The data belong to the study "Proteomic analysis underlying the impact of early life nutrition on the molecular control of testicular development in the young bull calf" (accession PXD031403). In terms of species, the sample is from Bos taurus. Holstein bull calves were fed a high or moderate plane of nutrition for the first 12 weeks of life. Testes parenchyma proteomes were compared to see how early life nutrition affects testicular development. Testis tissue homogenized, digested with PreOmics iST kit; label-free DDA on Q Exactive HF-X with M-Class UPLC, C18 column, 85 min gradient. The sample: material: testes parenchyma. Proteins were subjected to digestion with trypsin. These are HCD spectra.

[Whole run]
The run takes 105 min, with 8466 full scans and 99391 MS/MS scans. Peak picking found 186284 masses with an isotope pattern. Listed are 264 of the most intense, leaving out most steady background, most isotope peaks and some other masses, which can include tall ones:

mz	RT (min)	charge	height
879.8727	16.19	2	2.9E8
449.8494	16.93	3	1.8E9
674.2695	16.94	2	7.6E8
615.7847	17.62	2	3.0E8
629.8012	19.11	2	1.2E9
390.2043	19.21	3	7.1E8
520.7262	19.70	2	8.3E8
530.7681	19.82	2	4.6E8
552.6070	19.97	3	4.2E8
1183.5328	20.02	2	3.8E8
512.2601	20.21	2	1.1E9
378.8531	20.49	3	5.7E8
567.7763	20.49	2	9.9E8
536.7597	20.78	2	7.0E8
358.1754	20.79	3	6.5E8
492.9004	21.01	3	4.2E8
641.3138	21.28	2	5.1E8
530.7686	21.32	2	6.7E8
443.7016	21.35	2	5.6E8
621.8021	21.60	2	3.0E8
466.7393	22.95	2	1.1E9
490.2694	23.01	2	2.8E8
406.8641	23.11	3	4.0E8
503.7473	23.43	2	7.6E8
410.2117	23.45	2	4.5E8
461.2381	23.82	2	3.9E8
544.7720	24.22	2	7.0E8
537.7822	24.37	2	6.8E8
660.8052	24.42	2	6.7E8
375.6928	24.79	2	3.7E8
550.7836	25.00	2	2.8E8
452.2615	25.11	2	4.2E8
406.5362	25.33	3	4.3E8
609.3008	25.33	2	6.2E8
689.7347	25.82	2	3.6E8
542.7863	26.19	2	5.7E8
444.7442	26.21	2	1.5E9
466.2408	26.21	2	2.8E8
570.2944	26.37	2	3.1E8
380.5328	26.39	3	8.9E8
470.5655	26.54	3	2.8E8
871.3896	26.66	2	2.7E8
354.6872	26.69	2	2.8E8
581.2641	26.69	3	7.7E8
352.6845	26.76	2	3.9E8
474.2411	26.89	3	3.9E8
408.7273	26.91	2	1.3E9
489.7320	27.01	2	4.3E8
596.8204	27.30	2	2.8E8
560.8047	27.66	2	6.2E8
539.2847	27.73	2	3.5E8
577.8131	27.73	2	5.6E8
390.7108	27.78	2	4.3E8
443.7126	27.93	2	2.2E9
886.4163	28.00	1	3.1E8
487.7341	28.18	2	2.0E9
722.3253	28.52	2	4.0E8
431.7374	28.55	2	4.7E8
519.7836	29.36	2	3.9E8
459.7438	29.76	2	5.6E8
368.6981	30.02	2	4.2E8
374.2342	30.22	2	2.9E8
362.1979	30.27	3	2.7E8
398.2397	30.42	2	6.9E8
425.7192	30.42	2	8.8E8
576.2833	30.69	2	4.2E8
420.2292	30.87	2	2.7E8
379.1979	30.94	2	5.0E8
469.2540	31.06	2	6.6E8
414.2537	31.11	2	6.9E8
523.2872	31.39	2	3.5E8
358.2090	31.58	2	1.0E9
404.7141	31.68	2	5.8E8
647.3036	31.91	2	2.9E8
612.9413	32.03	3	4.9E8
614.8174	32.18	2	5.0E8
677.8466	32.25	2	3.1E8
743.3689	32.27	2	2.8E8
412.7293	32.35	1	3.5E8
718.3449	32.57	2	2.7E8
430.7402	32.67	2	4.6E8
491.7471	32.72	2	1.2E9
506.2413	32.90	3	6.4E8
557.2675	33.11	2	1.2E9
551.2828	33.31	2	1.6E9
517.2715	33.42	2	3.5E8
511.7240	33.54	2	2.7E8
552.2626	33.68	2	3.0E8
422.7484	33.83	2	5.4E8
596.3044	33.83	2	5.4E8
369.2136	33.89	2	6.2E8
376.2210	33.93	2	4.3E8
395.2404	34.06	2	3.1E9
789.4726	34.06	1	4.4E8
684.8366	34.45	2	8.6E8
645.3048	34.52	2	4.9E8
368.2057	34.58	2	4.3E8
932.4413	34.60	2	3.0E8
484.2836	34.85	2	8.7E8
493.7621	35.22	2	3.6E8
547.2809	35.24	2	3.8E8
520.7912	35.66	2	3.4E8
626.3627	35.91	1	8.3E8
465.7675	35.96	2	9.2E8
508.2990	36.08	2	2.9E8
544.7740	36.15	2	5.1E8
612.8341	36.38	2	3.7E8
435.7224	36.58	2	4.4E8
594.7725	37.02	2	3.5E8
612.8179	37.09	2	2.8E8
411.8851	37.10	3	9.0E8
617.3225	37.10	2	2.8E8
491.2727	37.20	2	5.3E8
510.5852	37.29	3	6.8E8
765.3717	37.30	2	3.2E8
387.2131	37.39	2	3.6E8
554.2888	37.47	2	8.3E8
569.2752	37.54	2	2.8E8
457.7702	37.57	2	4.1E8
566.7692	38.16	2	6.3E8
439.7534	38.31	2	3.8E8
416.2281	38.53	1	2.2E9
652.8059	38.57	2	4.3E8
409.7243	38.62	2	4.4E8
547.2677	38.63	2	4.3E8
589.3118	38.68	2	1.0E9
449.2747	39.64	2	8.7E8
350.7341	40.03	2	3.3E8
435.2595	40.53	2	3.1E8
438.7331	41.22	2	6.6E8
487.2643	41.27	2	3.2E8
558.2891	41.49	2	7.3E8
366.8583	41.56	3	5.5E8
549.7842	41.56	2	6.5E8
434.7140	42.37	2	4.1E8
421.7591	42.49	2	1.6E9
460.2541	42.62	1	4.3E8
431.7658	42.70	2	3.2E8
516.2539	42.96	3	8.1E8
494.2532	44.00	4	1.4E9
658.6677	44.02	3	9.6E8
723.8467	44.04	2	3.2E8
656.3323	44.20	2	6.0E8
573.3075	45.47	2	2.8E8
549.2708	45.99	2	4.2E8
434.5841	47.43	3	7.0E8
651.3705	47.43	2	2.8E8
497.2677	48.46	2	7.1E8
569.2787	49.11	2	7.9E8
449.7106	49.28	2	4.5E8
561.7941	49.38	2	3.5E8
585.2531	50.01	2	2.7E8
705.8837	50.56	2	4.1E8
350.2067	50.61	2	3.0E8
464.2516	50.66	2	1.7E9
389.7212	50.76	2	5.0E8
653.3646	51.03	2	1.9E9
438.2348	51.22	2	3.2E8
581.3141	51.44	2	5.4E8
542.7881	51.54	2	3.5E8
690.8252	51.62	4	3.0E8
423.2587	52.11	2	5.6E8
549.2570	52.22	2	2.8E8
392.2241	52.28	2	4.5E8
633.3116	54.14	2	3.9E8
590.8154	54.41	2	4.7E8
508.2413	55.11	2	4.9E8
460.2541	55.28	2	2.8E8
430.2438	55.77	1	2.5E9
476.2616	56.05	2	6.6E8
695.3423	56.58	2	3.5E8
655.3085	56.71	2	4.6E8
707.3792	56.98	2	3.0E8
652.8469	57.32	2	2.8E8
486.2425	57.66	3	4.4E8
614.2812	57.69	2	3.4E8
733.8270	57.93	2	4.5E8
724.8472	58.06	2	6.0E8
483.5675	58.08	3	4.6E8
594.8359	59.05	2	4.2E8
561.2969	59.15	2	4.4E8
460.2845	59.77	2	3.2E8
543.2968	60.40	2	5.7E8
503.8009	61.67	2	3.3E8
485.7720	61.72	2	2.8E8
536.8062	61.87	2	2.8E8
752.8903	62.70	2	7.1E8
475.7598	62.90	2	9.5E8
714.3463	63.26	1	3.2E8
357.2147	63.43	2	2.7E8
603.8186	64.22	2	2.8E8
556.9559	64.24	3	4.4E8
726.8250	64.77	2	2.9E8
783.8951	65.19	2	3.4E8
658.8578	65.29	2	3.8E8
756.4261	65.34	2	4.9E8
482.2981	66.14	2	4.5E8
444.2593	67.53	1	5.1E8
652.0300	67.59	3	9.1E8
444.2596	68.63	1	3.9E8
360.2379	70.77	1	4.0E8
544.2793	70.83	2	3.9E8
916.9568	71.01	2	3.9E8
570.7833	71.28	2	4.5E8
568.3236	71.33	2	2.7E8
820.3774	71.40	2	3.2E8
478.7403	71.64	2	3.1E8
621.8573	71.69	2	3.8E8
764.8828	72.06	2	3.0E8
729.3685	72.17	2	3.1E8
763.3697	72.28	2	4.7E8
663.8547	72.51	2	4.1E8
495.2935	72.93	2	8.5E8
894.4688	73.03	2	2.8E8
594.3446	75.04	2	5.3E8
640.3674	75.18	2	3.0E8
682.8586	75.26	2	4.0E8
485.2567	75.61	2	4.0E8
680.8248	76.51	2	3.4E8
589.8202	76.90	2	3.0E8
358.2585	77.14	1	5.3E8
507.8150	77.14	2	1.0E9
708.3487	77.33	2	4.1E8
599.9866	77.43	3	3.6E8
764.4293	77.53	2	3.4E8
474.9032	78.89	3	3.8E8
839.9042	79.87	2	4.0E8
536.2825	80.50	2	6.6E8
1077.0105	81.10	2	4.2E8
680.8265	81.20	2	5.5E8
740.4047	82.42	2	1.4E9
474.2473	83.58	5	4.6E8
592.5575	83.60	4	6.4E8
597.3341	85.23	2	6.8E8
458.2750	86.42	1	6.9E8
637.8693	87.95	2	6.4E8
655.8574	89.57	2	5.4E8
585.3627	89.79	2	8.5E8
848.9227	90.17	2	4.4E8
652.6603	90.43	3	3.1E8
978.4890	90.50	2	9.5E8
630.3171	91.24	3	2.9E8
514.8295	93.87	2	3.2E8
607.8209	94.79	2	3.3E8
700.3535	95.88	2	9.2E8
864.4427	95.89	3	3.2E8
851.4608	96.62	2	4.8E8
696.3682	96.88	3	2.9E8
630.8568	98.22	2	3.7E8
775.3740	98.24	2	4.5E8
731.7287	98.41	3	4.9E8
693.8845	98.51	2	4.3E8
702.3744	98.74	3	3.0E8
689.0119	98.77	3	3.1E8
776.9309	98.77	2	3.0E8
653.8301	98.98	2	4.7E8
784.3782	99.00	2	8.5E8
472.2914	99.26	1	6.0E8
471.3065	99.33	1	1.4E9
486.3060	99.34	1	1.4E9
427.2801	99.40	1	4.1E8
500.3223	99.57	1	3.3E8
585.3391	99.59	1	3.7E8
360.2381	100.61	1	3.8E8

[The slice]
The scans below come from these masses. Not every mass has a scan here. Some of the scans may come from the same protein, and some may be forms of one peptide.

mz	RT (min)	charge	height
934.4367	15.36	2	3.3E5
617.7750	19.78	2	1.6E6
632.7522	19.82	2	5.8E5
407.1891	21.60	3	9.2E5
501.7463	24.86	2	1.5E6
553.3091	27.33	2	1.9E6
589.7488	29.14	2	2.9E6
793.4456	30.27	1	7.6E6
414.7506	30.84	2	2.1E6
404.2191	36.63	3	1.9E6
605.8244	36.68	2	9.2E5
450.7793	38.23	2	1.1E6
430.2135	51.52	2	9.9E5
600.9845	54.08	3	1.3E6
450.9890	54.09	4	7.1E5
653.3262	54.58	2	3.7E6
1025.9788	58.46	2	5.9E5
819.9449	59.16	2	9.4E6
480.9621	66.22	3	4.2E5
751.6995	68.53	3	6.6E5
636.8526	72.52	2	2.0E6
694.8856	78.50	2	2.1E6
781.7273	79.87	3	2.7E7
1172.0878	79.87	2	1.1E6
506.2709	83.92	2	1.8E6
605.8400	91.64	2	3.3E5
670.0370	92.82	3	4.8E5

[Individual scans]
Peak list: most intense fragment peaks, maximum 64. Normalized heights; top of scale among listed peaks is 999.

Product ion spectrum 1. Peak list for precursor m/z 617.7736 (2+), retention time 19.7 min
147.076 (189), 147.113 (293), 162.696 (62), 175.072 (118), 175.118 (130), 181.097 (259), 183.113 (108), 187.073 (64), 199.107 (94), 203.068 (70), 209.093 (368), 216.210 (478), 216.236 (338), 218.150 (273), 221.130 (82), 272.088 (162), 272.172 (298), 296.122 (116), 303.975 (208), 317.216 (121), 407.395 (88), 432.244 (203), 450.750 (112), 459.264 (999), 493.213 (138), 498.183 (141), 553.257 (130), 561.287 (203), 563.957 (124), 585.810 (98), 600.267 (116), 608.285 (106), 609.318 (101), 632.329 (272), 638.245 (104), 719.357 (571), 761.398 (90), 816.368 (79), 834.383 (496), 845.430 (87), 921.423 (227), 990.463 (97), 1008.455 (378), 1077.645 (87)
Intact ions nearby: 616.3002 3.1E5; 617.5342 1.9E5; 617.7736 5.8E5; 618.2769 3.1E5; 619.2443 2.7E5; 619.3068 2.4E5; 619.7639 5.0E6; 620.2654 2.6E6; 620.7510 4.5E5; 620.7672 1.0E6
Fragment matches:
m/z 719.357: y7
m/z 834.383: y8
m/z 1008.455: y10
m/z 209.093: b2-H2O
m/z 147.113: y1
m/z 218.150: y2
m/z 632.329: y6
m/z 921.423: y9
m/z 432.244: y4
m/z 561.287: y5
m/z 147.076: internal SS-CO
m/z 498.183: b5-H2O
m/z 553.257: y11++
m/z 317.216: y3
m/z 175.072: internal SS
m/z 296.122: b3-H2O
m/z 199.107: a2
m/z 816.368: y8-H2O
m/z 203.068: internal SD
Sequence: EPSSDSAEDVAK (99%)
Protein: protein-histidine N-methyltransferase (SETD3, F6R2J7)

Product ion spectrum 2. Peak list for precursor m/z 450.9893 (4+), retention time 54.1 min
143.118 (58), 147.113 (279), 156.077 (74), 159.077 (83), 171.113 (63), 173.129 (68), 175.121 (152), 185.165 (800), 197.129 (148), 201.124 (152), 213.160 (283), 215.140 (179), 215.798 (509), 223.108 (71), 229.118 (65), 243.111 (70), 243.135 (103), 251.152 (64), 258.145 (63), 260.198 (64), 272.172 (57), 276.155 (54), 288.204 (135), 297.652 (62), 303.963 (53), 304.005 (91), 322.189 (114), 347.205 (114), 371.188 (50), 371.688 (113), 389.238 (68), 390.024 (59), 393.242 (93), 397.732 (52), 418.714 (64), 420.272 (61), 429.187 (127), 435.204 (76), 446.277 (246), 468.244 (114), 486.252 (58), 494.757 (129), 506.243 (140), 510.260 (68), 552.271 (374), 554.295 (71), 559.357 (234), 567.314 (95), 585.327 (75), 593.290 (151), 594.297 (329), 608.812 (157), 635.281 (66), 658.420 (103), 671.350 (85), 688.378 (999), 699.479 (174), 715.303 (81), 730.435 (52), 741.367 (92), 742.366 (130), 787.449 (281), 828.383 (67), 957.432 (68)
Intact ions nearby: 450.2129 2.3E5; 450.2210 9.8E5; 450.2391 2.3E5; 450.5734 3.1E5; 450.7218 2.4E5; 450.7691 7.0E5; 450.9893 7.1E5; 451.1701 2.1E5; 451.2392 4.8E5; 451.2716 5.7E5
Fragment matches:
m/z 552.271: y9++
m/z 147.113: y1
m/z 608.812: y10++
m/z 494.757: y8++
m/z 468.244: b4-H2O
m/z 567.314: b5-H2O
m/z 585.327: b5
m/z 389.238: y3
m/z 258.145: b2
m/z 486.252: b4
m/z 276.155: y2
Sequence: EKLDVLDQERADLEK (99%)
Protein: Spectrin alpha chain, non-erythrocytic 1 (SPTAN1, E1BFB0)

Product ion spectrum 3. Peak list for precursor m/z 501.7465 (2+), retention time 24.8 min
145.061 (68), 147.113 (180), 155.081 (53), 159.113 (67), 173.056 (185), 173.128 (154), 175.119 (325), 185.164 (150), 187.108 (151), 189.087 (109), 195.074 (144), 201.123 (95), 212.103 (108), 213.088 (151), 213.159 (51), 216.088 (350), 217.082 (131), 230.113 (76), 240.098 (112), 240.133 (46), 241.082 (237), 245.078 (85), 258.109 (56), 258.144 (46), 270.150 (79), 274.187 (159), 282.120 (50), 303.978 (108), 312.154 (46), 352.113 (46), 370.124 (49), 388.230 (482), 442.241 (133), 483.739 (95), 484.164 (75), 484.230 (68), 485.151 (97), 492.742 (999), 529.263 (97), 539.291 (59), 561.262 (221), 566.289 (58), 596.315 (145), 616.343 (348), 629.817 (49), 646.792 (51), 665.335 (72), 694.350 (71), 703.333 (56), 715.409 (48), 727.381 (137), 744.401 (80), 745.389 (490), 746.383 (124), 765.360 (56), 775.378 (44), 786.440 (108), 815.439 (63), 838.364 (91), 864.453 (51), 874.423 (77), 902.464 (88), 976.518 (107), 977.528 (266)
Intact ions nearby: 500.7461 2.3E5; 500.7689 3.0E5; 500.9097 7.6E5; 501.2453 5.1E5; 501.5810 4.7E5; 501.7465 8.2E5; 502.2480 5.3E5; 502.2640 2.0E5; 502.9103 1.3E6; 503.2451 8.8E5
Fragment matches:
m/z 492.742: prec-H2O++
m/z 745.389: y6
m/z 388.230: y3
m/z 616.343: y5
m/z 175.119: y1
m/z 241.082: b2-NH3
m/z 274.187: y2
m/z 727.381: y6-H2O
m/z 217.082: internal ED-CO
m/z 240.098: b2-H2O
m/z 485.151: b4-NH3
m/z 245.078: internal ED
m/z 874.423: y7
m/z 230.113: a2
m/z 484.164: b4-H2O
m/z 258.109: b2
m/z 370.124: b3-NH3
Sequence: QEEDINVR (99%)
Protein: Nibrin (NBN, F6PSE2)

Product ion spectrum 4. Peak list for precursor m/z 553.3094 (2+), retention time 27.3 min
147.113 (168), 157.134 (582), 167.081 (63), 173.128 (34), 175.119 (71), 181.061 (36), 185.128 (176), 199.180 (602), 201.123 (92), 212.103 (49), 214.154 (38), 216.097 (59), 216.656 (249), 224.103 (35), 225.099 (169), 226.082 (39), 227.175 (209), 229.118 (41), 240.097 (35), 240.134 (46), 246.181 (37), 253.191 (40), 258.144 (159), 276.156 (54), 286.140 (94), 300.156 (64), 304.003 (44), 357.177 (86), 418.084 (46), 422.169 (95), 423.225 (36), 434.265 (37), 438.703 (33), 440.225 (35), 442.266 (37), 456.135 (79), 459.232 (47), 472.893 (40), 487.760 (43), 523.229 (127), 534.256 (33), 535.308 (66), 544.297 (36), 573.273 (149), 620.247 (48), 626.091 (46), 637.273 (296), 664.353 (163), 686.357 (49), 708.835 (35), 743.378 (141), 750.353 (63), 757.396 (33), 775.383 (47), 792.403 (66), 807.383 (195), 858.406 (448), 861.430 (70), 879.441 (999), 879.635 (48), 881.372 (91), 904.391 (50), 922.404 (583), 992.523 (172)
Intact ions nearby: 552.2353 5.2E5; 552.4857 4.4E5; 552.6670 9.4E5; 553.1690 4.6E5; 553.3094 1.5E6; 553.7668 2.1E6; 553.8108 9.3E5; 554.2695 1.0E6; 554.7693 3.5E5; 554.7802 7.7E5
Fragment matches:
m/z 879.441: y8
m/z 199.180: a2
m/z 227.175: b2
m/z 992.523: y9
m/z 147.113: y1
m/z 664.353: y6
m/z 861.430: y8-H2O
m/z 535.308: y5
m/z 792.403: y7
m/z 775.383: y7-NH3
m/z 487.760: y9-H2O++
m/z 434.265: y4
m/z 246.181: y2
m/z 442.266: b4
m/z 544.297: prec-H2O++
m/z 440.225: y8++
Sequence: ILSQETSTVK (99%)
Protein: Nibrin (NBN, F6PSE2)
Another precursor seems to contribute: AIDGLNSNM[Oxidation]R/2 at m/z 553.77, with y1 175.119, b2 185.128, b3 300.156, b4 357.177, y4 523.229, y5 637.273, y6 750.353, y7 807.383, y8 922.404

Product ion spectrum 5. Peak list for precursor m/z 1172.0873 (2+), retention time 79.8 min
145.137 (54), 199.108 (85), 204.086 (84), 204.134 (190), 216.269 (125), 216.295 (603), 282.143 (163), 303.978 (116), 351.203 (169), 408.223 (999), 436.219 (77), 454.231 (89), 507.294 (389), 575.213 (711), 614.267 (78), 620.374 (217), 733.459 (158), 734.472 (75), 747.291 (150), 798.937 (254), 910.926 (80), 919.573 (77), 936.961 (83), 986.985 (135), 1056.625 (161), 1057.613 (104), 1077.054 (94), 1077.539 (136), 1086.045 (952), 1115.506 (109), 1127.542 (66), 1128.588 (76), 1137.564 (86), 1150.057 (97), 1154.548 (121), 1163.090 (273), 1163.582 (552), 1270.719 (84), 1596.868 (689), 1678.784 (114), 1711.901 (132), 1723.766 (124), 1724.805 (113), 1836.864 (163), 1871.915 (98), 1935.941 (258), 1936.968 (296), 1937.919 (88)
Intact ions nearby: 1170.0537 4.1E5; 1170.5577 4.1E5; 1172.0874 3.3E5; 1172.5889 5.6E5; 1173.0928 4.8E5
Fragment matches:
m/z 408.223: y4
m/z 1086.045: y20++
m/z 575.213: internal PTTC[Carbamidomethyl]D
m/z 1596.868: y15
m/z 1163.582: prec-NH3++
m/z 507.294: y5
m/z 1163.090: prec-H2O++
m/z 1935.941: b18
m/z 798.937: y15++
m/z 620.374: y6
m/z 204.134: y2
m/z 351.203: y3
m/z 1836.864: b17
m/z 1056.625: y10
m/z 733.459: y7
m/z 747.291: b7
m/z 1077.539: y20-NH3++
m/z 986.985: y18++
m/z 1711.901: y16
m/z 1723.766: b16
m/z 1871.915: y17
m/z 1077.054: y20-H2O++
m/z 454.231: b5-H2O
m/z 199.108: internal TP
m/z 1270.719: y12
m/z 614.267: b6-H2O
m/z 919.573: y9
m/z 1127.542: y21-H2O++
Sequence: ATPTTC[Carbamidomethyl]DPTQVDHSVLLVGFGK (99%)
Protein: Cathepsin W (CTSW, F1MHV4)

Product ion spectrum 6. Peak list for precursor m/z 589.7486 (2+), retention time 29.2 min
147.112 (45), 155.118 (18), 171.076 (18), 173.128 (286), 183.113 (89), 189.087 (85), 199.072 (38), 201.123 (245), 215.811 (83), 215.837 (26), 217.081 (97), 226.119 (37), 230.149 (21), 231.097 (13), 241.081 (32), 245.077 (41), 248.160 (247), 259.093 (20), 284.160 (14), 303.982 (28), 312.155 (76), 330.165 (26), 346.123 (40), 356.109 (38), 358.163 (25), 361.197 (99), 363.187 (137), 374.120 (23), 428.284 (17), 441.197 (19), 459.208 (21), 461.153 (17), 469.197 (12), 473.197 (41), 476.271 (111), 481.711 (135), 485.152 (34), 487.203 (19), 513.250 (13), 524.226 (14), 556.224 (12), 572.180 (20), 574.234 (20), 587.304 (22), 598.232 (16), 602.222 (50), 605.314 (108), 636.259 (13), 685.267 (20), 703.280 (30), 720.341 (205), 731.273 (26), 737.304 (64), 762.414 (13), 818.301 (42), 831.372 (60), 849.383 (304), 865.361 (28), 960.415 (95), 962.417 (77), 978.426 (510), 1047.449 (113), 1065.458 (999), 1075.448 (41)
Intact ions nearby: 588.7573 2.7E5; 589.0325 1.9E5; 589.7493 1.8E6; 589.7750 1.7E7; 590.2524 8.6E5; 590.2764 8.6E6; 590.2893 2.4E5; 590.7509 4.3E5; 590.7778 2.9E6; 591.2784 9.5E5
Fragment matches:
m/z 481.711: y7++
m/z 361.197: y2
m/z 217.081: b2
m/z 189.087: a2
m/z 962.417: y7
m/z 737.304: y5
m/z 818.301: b7
m/z 473.197: y7-NH3++
m/z 199.072: b2-H2O
m/z 703.280: b6
m/z 865.361: y6
m/z 685.267: b6-H2O
m/z 636.259: y4
Sequence: SEPQTC[Carbamidomethyl]DWR (85%); alternatively something unlisted (15%)
Protein: Cathepsin W (CTSW, F1MHV4)

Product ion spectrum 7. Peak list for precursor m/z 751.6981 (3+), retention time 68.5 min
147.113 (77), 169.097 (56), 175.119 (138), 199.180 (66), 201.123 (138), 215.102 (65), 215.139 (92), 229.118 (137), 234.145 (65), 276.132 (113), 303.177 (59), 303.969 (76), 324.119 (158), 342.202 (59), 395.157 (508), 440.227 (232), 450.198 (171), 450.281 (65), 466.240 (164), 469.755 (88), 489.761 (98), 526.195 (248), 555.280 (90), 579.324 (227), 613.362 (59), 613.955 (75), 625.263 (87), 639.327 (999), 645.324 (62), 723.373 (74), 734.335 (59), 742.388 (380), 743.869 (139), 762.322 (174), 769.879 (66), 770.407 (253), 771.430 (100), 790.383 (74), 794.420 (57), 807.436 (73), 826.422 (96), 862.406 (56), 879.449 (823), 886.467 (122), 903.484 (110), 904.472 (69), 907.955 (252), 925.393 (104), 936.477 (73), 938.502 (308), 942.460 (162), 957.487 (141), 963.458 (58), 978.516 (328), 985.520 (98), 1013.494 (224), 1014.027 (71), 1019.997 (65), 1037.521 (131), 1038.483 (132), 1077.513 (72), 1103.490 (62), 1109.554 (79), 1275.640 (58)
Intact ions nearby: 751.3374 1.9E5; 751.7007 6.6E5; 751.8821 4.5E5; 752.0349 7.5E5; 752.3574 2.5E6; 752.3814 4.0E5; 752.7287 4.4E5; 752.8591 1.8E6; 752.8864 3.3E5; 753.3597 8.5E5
Fragment matches: no ion series assigned
Sequence: no peptide assigned

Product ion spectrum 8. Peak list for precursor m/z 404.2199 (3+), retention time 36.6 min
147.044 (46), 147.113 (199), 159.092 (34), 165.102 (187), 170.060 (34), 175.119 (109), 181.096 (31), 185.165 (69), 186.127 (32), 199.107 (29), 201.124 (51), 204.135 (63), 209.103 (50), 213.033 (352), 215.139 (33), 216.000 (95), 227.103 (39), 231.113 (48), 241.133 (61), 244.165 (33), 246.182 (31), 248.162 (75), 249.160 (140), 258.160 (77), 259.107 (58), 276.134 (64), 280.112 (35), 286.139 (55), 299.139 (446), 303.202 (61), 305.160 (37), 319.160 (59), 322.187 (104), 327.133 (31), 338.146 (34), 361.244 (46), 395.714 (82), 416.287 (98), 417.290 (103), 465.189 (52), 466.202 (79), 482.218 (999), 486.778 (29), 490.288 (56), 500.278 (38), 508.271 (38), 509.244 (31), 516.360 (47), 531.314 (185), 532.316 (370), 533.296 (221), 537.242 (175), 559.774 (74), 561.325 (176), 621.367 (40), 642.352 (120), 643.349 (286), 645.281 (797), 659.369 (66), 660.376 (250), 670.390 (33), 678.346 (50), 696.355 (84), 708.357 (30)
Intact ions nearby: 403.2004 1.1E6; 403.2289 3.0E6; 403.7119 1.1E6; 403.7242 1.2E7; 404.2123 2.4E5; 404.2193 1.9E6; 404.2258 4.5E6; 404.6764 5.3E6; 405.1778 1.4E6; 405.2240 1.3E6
Fragment matches:
m/z 147.113: y1
m/z 561.325: y5
m/z 537.242: b5
m/z 466.202: b4
m/z 248.162: y2
m/z 490.288: y4
m/z 209.103: b2
m/z 361.244: y3
m/z 338.146: b3
m/z 509.244: a5
Sequence: AHEQALAELTK (90%)
Protein: SKI2 subunit of superkiller complex (SKIC2, A0ABI0P467)

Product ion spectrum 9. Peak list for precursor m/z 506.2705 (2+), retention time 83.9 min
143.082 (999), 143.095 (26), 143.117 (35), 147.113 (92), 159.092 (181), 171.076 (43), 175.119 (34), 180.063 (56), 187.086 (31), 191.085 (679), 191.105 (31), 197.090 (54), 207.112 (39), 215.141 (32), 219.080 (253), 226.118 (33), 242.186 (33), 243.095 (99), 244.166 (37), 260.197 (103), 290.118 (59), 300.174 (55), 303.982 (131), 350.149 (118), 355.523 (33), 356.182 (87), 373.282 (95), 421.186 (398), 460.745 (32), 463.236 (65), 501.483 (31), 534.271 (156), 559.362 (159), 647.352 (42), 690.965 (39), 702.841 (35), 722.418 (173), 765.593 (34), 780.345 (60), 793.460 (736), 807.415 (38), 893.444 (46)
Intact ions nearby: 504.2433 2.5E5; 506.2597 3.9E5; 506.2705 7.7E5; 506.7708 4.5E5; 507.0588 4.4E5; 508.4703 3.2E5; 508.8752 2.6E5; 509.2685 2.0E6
Fragment matches:
m/z 793.460: y6
m/z 191.085: a2
m/z 421.186: internal AYW
m/z 219.080: b2
m/z 159.092: immonium W
m/z 722.418: y5
m/z 559.362: y4
m/z 534.271: internal AYWI
m/z 350.149: internal YW
m/z 260.197: y2
m/z 373.282: y3
m/z 147.113: y1
m/z 463.236: internal YWI
m/z 290.118: b3
m/z 300.174: internal WI
m/z 242.186: y2-H2O
Sequence: SMAYWILK (99%)
Protein: Cathepsin W (CTSW, F1MHV4)

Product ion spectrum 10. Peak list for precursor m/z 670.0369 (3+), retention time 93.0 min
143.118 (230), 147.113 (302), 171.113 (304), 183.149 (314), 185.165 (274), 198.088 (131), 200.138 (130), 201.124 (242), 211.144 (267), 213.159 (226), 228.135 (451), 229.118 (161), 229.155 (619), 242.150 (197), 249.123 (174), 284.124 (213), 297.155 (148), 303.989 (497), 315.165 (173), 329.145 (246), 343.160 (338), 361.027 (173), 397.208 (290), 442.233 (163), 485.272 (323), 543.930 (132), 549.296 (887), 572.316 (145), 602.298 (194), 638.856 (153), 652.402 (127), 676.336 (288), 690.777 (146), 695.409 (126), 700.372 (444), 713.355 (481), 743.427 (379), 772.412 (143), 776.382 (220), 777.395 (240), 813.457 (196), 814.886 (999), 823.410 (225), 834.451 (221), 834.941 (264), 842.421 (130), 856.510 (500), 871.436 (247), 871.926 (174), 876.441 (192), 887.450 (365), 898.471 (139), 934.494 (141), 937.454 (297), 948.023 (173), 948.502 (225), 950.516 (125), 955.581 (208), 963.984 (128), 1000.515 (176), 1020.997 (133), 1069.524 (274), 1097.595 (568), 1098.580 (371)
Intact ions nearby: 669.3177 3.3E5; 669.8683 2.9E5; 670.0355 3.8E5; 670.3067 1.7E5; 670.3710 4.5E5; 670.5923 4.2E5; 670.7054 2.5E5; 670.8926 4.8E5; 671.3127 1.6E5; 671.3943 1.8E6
Fragment matches:
m/z 228.135: b3
m/z 700.372: y8
m/z 171.113: b2
m/z 143.118: a2
m/z 834.451: y16++
m/z 813.457: y9
m/z 948.023: y19++
m/z 638.856: y13++
m/z 572.316: y6
m/z 200.138: a3
m/z 695.409: y14++
m/z 950.516: y10
Sequence: LGGLDYLVLNHLGAAPAGTR (99%)
Protein: Hydroxysteroid 11-beta-dehydrogenase 1-like protein (HSD11B1L, Q6Q7D1)
Another precursor seems to contribute: LGGSAVISLEGKPL/2 at m/z 670.89, with y2 229.155, b4 315.165, b6 485.272, y7 743.427, y8 856.510, y9 955.581

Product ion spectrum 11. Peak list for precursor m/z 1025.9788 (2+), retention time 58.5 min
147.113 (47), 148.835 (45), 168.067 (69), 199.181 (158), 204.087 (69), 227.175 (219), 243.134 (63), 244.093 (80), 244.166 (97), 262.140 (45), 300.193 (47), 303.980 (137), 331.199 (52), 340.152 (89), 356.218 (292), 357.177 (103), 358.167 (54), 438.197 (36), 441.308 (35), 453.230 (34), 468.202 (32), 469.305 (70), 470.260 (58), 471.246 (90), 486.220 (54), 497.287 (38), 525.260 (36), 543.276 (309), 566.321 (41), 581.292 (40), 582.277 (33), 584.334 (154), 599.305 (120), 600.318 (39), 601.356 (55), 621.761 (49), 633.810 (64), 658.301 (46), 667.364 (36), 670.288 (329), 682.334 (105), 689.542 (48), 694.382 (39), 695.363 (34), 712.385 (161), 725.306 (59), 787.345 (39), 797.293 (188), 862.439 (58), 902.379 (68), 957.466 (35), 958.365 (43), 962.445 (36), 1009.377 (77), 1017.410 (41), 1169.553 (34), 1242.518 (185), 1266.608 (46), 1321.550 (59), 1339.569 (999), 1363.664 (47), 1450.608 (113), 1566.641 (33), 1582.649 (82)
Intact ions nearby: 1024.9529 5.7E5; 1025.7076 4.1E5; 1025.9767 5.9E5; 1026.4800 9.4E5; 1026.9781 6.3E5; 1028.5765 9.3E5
Fragment matches:
m/z 1339.569: y12
m/z 670.288: y12++
m/z 543.276: y5
m/z 356.218: b3
m/z 227.175: b2
m/z 1242.518: y11
m/z 712.385: b6
m/z 199.181: a2
m/z 584.334: b5
m/z 1450.608: y13-NH3
m/z 357.177: internal LDQ
m/z 244.166: y2
m/z 471.246: internal LELD
m/z 1582.649: y14
m/z 244.093: internal DQ
m/z 469.305: b4
m/z 902.379: y8
m/z 243.134: internal LE
m/z 725.306: y13-H2O++
m/z 1321.550: y12-H2O
m/z 486.220: internal ELDQ
m/z 331.199: y3
m/z 621.761: y11++
m/z 147.113: y1
m/z 658.301: y6
m/z 566.321: b5-H2O
m/z 1017.410: y9
m/z 787.345: y7
m/z 694.382: b6-H2O
m/z 525.260: y5-H2O
m/z 438.197: internal DQPP
m/z 441.308: a4
m/z 695.363: b6-NH3
Sequence: LLELDQPPQDDEDPDSPK (99%)
Protein: Cathelicidin-1 (CATHL1, P22226)

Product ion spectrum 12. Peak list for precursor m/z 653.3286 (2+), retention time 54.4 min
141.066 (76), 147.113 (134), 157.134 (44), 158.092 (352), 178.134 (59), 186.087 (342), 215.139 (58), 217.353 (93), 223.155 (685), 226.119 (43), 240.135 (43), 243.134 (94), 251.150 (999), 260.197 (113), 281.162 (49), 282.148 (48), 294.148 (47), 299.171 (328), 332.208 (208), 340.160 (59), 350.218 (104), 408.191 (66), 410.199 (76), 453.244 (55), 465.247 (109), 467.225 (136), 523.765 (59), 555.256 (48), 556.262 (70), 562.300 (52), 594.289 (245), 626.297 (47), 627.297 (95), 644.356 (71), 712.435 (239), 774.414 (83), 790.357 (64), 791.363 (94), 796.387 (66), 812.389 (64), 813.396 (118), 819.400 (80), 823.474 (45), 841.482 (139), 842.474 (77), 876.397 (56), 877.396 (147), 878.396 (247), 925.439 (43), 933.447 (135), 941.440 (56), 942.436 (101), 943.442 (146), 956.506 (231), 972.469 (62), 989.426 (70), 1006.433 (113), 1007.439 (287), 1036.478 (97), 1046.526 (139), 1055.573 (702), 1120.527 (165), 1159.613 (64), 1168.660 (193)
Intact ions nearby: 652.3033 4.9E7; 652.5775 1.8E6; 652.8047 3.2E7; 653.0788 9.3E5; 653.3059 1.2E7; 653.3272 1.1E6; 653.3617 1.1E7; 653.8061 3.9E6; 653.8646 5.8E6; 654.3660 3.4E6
Fragment matches:
m/z 158.092: y1-NH3
m/z 1036.478: y9
m/z 774.414: y7
m/z 972.469: y9-CH4SO
Sequence: GVIDM[Oxidation]GNSLIDR (60%); alternatively something unlisted (40%)
Protein: Spectrin alpha chain, non-erythrocytic 1 (SPTAN1, E1BFB0), if the peptide is right
Another precursor seems to contribute: HLVDEPQNLIK/2 at m/z 653.36, with y1 147.113, b2 251.150, y2 260.197, b3 350.218, b4 465.247, b5 594.289, y6 712.435, b7 819.400, y7 841.482, b8 933.447, y8 956.506, b9 1046.526, y9 1055.573, b10 1159.613, y10 1168.660

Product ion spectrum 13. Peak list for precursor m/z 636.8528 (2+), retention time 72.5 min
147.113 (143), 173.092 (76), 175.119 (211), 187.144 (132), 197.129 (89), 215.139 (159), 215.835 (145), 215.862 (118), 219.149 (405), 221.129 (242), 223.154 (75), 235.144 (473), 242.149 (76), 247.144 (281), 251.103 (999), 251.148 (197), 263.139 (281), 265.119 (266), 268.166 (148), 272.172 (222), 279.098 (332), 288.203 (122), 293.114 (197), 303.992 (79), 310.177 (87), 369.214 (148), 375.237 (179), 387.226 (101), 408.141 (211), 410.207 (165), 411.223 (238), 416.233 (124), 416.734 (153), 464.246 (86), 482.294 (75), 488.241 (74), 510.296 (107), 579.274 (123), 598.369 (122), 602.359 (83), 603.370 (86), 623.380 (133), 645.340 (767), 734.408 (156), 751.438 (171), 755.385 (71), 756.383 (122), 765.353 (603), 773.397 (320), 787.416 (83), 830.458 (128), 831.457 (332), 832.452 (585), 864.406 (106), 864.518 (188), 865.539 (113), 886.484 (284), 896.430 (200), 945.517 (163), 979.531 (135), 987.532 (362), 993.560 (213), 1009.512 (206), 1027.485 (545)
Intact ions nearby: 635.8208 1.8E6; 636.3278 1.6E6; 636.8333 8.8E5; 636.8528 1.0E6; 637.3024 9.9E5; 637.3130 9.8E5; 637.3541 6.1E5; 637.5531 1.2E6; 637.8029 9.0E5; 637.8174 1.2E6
Fragment matches:
m/z 645.340: y5
m/z 987.532: y8
m/z 773.397: y6
m/z 886.484: y7
m/z 175.119: y1
m/z 268.166: b3-H2O
m/z 369.214: b4-H2O
m/z 288.203: y2
m/z 387.226: b4
m/z 173.092: b2
m/z 482.294: b5-H2O
m/z 755.385: y6-H2O
Sequence: ATITLQPMEIR (99%)
Protein: Lysosomal alpha-mannosidase (MAN2B1, Q29451)

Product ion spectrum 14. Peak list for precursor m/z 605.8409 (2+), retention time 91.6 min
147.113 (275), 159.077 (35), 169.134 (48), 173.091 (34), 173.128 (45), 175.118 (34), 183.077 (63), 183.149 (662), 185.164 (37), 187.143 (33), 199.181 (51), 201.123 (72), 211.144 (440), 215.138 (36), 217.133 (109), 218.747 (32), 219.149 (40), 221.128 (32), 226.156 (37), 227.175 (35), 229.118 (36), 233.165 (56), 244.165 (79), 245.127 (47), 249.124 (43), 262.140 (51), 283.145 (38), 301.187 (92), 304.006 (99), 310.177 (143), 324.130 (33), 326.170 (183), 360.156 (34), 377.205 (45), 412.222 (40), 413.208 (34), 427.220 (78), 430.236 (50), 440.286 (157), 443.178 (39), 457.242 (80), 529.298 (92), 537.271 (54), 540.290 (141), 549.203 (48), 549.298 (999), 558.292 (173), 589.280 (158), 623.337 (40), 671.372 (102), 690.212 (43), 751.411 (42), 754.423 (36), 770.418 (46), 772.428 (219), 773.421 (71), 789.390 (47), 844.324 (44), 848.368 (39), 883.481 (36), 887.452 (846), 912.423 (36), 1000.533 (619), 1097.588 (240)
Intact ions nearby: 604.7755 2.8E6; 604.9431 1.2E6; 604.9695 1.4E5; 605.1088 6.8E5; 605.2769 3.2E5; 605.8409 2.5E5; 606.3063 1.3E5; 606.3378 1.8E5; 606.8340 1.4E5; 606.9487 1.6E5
Fragment matches:
m/z 549.298: y9++
m/z 887.452: y7
m/z 183.149: a2
m/z 1000.533: y8
m/z 211.144: b2
m/z 147.113: y1
m/z 1097.588: y9
m/z 772.428: y6
m/z 326.170: internal PLD
m/z 558.292: y4
m/z 310.177: y2
m/z 540.290: y4-H2O
m/z 671.372: y5
m/z 457.242: y3
m/z 427.220: internal PLDT
m/z 201.123: internal LD-CO
m/z 249.124: internal TF
m/z 215.138: internal TI
m/z 229.118: internal LD
m/z 883.481: b8-H2O
m/z 754.423: b7
m/z 187.143: internal TI-CO
m/z 221.128: internal TF-CO
Sequence: LPLDTITFYK (99%)
Protein: Endoplasmic reticulum resident protein 29 (ERP29, P81623)

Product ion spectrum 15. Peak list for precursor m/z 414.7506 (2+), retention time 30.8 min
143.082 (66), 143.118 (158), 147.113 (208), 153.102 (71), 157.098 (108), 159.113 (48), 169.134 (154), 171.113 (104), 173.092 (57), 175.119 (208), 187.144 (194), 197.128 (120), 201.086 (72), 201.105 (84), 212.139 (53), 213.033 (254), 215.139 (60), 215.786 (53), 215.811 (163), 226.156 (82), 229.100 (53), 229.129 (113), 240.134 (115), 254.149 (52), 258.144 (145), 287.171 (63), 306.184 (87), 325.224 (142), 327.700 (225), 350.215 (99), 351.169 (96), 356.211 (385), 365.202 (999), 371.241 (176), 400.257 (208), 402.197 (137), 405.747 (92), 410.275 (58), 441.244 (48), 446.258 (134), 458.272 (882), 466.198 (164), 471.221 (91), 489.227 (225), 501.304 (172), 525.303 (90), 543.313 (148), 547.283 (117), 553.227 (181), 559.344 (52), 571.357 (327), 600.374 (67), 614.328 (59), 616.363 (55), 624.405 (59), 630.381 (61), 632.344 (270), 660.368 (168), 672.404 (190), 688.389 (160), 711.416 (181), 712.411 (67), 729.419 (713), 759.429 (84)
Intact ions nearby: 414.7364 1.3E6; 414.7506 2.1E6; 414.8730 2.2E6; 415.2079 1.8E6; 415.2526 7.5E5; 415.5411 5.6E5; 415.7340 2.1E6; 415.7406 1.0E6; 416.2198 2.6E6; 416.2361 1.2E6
Fragment matches:
m/z 458.272: y4
m/z 729.419: y7
m/z 356.211: y7-H2O++
m/z 571.357: y5
m/z 327.700: y6-H2O++
m/z 175.119: y1
m/z 672.404: y6
m/z 711.416: y7-H2O
m/z 371.241: y3
m/z 258.144: b3
m/z 240.134: b3-H2O
m/z 157.098: b2
m/z 405.747: prec-H2O++
m/z 441.244: y4-NH3
Sequence: VGTISPVR (99%)
Protein: Cathepsin W (CTSW, F1MHV4)

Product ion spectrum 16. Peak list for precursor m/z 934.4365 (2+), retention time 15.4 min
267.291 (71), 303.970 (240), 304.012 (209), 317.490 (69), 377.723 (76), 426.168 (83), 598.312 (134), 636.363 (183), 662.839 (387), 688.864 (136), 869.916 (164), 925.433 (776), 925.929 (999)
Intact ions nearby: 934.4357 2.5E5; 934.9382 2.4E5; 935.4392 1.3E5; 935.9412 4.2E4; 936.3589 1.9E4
Fragment matches: no ion series assigned
Sequence: no reliable match

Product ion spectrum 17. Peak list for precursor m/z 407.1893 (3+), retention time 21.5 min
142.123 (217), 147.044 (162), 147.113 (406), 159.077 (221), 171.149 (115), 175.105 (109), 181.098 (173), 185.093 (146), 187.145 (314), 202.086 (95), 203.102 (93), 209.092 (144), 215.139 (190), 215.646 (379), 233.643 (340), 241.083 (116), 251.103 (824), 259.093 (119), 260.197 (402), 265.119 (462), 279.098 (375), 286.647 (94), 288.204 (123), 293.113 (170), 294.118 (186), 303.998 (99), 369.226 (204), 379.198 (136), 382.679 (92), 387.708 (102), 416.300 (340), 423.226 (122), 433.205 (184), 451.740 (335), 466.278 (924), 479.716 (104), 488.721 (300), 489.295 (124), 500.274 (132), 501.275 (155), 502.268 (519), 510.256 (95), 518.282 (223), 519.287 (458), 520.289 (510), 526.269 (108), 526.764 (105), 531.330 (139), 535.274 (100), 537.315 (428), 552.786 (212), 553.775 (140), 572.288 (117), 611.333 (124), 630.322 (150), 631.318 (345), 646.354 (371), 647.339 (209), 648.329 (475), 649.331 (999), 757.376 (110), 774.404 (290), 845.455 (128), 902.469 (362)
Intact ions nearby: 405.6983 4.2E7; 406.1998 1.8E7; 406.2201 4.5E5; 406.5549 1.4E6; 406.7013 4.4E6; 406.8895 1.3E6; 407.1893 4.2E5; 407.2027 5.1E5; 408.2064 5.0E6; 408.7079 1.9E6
Fragment matches:
m/z 147.113: y1
m/z 488.721: y7-NH3++
m/z 433.205: y6++
m/z 209.092: b2-H2O
m/z 489.295: y3
m/z 382.679: y5++
Sequence: EPQTC[Carbamidomethyl]DWRK (60%); alternatively something unlisted (40%)
Protein: Cathepsin W (CTSW, F1MHV4), if the peptide is right

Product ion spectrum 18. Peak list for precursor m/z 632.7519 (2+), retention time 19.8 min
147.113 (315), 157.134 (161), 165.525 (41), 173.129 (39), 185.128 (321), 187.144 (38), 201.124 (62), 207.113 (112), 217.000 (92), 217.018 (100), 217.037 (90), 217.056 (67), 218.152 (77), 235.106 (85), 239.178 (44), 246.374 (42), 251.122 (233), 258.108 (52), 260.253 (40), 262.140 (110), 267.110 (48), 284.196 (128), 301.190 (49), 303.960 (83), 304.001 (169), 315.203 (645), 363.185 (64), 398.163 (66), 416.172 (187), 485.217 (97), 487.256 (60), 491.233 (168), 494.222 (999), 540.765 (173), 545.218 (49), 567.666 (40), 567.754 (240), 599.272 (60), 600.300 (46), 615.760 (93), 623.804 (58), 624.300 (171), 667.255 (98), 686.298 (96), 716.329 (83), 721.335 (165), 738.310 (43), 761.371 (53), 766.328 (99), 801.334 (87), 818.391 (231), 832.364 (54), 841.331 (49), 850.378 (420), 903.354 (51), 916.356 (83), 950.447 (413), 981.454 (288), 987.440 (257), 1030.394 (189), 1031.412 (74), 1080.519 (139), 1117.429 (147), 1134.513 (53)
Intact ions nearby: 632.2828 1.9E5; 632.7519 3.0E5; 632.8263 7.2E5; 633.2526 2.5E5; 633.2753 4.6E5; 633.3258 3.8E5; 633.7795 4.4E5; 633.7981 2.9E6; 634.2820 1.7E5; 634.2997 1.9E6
Fragment matches:
m/z 494.222: y4-H2O
m/z 147.113: y1
m/z 1030.394: y9
m/z 1117.429: y10
m/z 207.113: a2
m/z 262.140: y2
m/z 686.298: y6
m/z 801.334: y7
m/z 235.106: b2
m/z 916.356: y8
m/z 599.272: y5
Sequence: FSNDDSSSYDK (99%)
Protein: Ral GTPase activating protein non-catalytic subunit beta (RALGAPB, A0A3Q1MVU0)

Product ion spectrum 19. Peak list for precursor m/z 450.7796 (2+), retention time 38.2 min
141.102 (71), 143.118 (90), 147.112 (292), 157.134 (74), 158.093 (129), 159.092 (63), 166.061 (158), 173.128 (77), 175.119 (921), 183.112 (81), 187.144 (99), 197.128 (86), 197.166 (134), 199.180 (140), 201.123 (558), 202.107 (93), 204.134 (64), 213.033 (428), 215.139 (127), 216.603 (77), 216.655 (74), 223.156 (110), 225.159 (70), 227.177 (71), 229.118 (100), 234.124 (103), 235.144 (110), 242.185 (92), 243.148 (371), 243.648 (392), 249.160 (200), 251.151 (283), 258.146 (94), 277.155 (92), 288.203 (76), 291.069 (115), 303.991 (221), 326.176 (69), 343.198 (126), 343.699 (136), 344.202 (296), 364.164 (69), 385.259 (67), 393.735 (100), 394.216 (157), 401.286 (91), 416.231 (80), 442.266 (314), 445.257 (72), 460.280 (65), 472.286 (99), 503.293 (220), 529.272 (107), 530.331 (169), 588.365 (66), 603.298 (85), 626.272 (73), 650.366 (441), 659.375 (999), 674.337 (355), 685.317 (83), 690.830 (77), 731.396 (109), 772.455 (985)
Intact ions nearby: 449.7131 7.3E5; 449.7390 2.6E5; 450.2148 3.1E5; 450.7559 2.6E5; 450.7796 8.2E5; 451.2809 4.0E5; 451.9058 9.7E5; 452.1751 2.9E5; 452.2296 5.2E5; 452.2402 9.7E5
Fragment matches:
m/z 659.375: y5
m/z 772.455: y6
m/z 175.119: y1
m/z 442.266: prec-NH3++
m/z 530.331: y4
m/z 158.093: y1-NH3
m/z 242.185: b2
m/z 401.286: y3
m/z 288.203: y2
m/z 225.159: b2-NH3
Sequence: KLEELIR (65%); alternatively KLEEILR (35%)
Leucine and isoleucine cannot be told apart here.
Protein: SKI2 subunit of superkiller complex (SKIC2, A0ABI0P467)

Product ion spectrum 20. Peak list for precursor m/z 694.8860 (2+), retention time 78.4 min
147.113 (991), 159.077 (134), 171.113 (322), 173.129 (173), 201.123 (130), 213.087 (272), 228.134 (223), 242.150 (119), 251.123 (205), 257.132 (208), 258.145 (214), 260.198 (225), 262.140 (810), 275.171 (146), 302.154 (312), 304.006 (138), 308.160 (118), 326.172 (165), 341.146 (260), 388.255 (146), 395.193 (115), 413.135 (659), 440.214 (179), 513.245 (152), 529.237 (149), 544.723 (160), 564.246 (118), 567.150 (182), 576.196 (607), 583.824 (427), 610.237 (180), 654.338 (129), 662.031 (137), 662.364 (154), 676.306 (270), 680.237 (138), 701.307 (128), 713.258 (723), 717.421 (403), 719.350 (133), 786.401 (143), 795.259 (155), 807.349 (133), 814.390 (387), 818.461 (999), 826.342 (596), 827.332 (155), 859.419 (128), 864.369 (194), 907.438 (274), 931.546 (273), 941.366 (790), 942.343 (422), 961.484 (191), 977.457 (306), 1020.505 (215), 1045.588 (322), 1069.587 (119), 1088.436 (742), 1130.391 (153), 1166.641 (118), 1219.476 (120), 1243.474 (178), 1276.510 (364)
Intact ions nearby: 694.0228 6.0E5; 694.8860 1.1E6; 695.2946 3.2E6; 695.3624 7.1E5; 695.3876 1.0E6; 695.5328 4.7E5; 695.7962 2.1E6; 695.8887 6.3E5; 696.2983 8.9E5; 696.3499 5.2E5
Fragment matches:
m/z 818.461: y7
m/z 147.113: y1
m/z 717.421: y6
m/z 1045.588: y9
m/z 931.546: y8
m/z 213.087: b2-H2O
m/z 258.145: y2-NH3
m/z 440.214: b4-H2O
m/z 326.172: b3-H2O
m/z 388.255: y3
m/z 275.171: y2
Sequence: ETLNLTSELLQK (99%)
Protein: protein-histidine N-methyltransferase (SETD3, F6R2J7)

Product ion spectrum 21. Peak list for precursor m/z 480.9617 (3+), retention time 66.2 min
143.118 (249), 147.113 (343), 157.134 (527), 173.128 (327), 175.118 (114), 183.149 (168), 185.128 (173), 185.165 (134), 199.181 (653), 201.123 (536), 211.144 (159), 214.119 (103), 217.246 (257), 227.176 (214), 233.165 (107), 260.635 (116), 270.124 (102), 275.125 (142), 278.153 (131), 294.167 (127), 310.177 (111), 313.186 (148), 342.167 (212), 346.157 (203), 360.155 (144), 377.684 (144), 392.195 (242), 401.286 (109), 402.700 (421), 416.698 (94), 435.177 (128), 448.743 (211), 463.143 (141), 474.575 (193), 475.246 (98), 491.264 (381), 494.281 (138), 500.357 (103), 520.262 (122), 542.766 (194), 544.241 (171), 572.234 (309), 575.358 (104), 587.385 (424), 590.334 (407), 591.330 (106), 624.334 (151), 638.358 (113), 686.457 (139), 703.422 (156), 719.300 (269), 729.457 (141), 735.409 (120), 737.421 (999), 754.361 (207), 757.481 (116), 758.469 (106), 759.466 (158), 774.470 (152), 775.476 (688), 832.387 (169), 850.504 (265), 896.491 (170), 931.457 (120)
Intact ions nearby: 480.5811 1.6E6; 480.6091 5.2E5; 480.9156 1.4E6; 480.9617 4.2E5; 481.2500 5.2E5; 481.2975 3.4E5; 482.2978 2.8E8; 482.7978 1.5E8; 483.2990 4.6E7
Fragment matches:
m/z 147.113: y1
m/z 143.118: a2
Sequence: GLGVHHSGILPILK (25%); alternatively something unlisted (75%)
Protein: SKI2 subunit of superkiller complex (SKIC2, A0ABI0P467), if the peptide is right
Another precursor seems to contribute: RHPEYAVSVLLR/3 at m/z 480.61, with y1 175.118, b2 294.167, y3 401.286, y4 500.357, b4 520.262, y5 587.385, y6 686.457, b6 754.361

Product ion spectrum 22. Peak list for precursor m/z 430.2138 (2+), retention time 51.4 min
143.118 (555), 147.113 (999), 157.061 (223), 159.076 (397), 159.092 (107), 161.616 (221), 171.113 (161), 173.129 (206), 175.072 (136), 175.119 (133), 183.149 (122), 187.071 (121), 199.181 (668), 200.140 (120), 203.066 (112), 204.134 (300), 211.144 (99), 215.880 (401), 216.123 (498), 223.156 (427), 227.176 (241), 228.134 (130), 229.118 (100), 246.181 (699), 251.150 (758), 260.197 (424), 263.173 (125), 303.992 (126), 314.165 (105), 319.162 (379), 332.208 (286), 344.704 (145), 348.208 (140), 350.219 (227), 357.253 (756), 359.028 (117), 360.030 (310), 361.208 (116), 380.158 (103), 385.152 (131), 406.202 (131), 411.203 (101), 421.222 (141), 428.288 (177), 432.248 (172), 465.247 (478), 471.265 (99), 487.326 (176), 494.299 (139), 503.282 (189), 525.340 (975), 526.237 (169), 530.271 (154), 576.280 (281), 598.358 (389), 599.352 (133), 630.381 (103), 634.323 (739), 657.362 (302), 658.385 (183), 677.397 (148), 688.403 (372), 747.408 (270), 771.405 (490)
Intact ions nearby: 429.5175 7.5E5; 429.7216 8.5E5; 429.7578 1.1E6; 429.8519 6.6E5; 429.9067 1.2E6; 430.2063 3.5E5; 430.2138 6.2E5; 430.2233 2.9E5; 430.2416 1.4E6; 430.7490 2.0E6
Fragment matches:
m/z 147.113: y1
m/z 260.197: y2
m/z 657.362: y5
m/z 494.299: y4
m/z 175.072: a2
m/z 203.066: b2
Sequence: SDYSFLK (90%)
Protein: MHC class II antigen (BoLA-DQA, A0A8T9EC34)
Another precursor seems to contribute: GLYPAPLK/2 at m/z 429.76, with b2 171.113, y3 357.253, y4 428.288, y5 525.340, y6 688.403

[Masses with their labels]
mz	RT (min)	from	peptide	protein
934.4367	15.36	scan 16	unknown	-
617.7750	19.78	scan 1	EPSSDSAEDVAK	SETD3
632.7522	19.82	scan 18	FSNDDSSSYDK	RALGAPB
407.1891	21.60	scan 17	EPQTC[Carbamidomethyl]DWRK (uncertain)	CTSW, if the peptide is right
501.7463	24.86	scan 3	QEEDINVR	NBN
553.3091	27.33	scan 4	ILSQETSTVK	NBN
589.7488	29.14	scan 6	SEPQTC[Carbamidomethyl]DWR	CTSW
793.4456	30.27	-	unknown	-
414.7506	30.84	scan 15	VGTISPVR	CTSW
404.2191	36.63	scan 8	AHEQALAELTK	SKIC2
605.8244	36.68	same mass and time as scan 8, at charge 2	AHEQALAELTK	SKIC2
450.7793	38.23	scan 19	KLEELIR (I or L uncertain)	SKIC2
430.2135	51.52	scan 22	SDYSFLK	BoLA-DQA
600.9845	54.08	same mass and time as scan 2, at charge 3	EKLDVLDQERADLEK	SPTAN1
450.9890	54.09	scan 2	EKLDVLDQERADLEK	SPTAN1
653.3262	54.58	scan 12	GVIDM[Oxidation]GNSLIDR (uncertain)	SPTAN1, if the peptide is right
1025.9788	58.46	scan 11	LLELDQPPQDDEDPDSPK	CATHL1
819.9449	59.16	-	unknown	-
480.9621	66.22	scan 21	GLGVHHSGILPILK (only a guess)	SKIC2, if the peptide is right
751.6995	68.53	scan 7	unknown	-
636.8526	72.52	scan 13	ATITLQPMEIR	MAN2B1
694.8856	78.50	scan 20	ETLNLTSELLQK	SETD3
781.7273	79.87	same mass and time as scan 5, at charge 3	ATPTTC[Carbamidomethyl]DPTQVDHSVLLVGFGK	CTSW
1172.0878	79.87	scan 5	ATPTTC[Carbamidomethyl]DPTQVDHSVLLVGFGK	CTSW
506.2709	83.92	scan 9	SMAYWILK	CTSW
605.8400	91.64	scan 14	LPLDTITFYK	ERP29
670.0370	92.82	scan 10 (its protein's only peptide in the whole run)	LGGLDYLVLNHLGAAPAGTR	HSD11B1L (rests on one peptide)

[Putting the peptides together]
- Scans 1 and 20: 2 peptides of protein-histidine N-methyltransferase (SETD3, F6R2J7). These scans cover residues 31-42 and 590-601 of its 601 residues.
- Scans 3 and 4: 2 peptides of Nibrin (NBN, F6PSE2). These scans cover residues 450-459 and 638-645 of its 803 residues.
- Scans 5, 6, 9 and 15: 4 peptides of Cathepsin W (CTSW, F1MHV4). These scans cover residues 126-134, 136-143, 277-298 and 321-328 of its 374 residues. Scan 17 may belong here too.
- Scans 8 and 19: 2 peptides of SKI2 subunit of superkiller complex (SKIC2, A0ABI0P467). These scans cover residues 781-791 and 1004-1010 of its 1246 residues. Scan 21 may belong here too.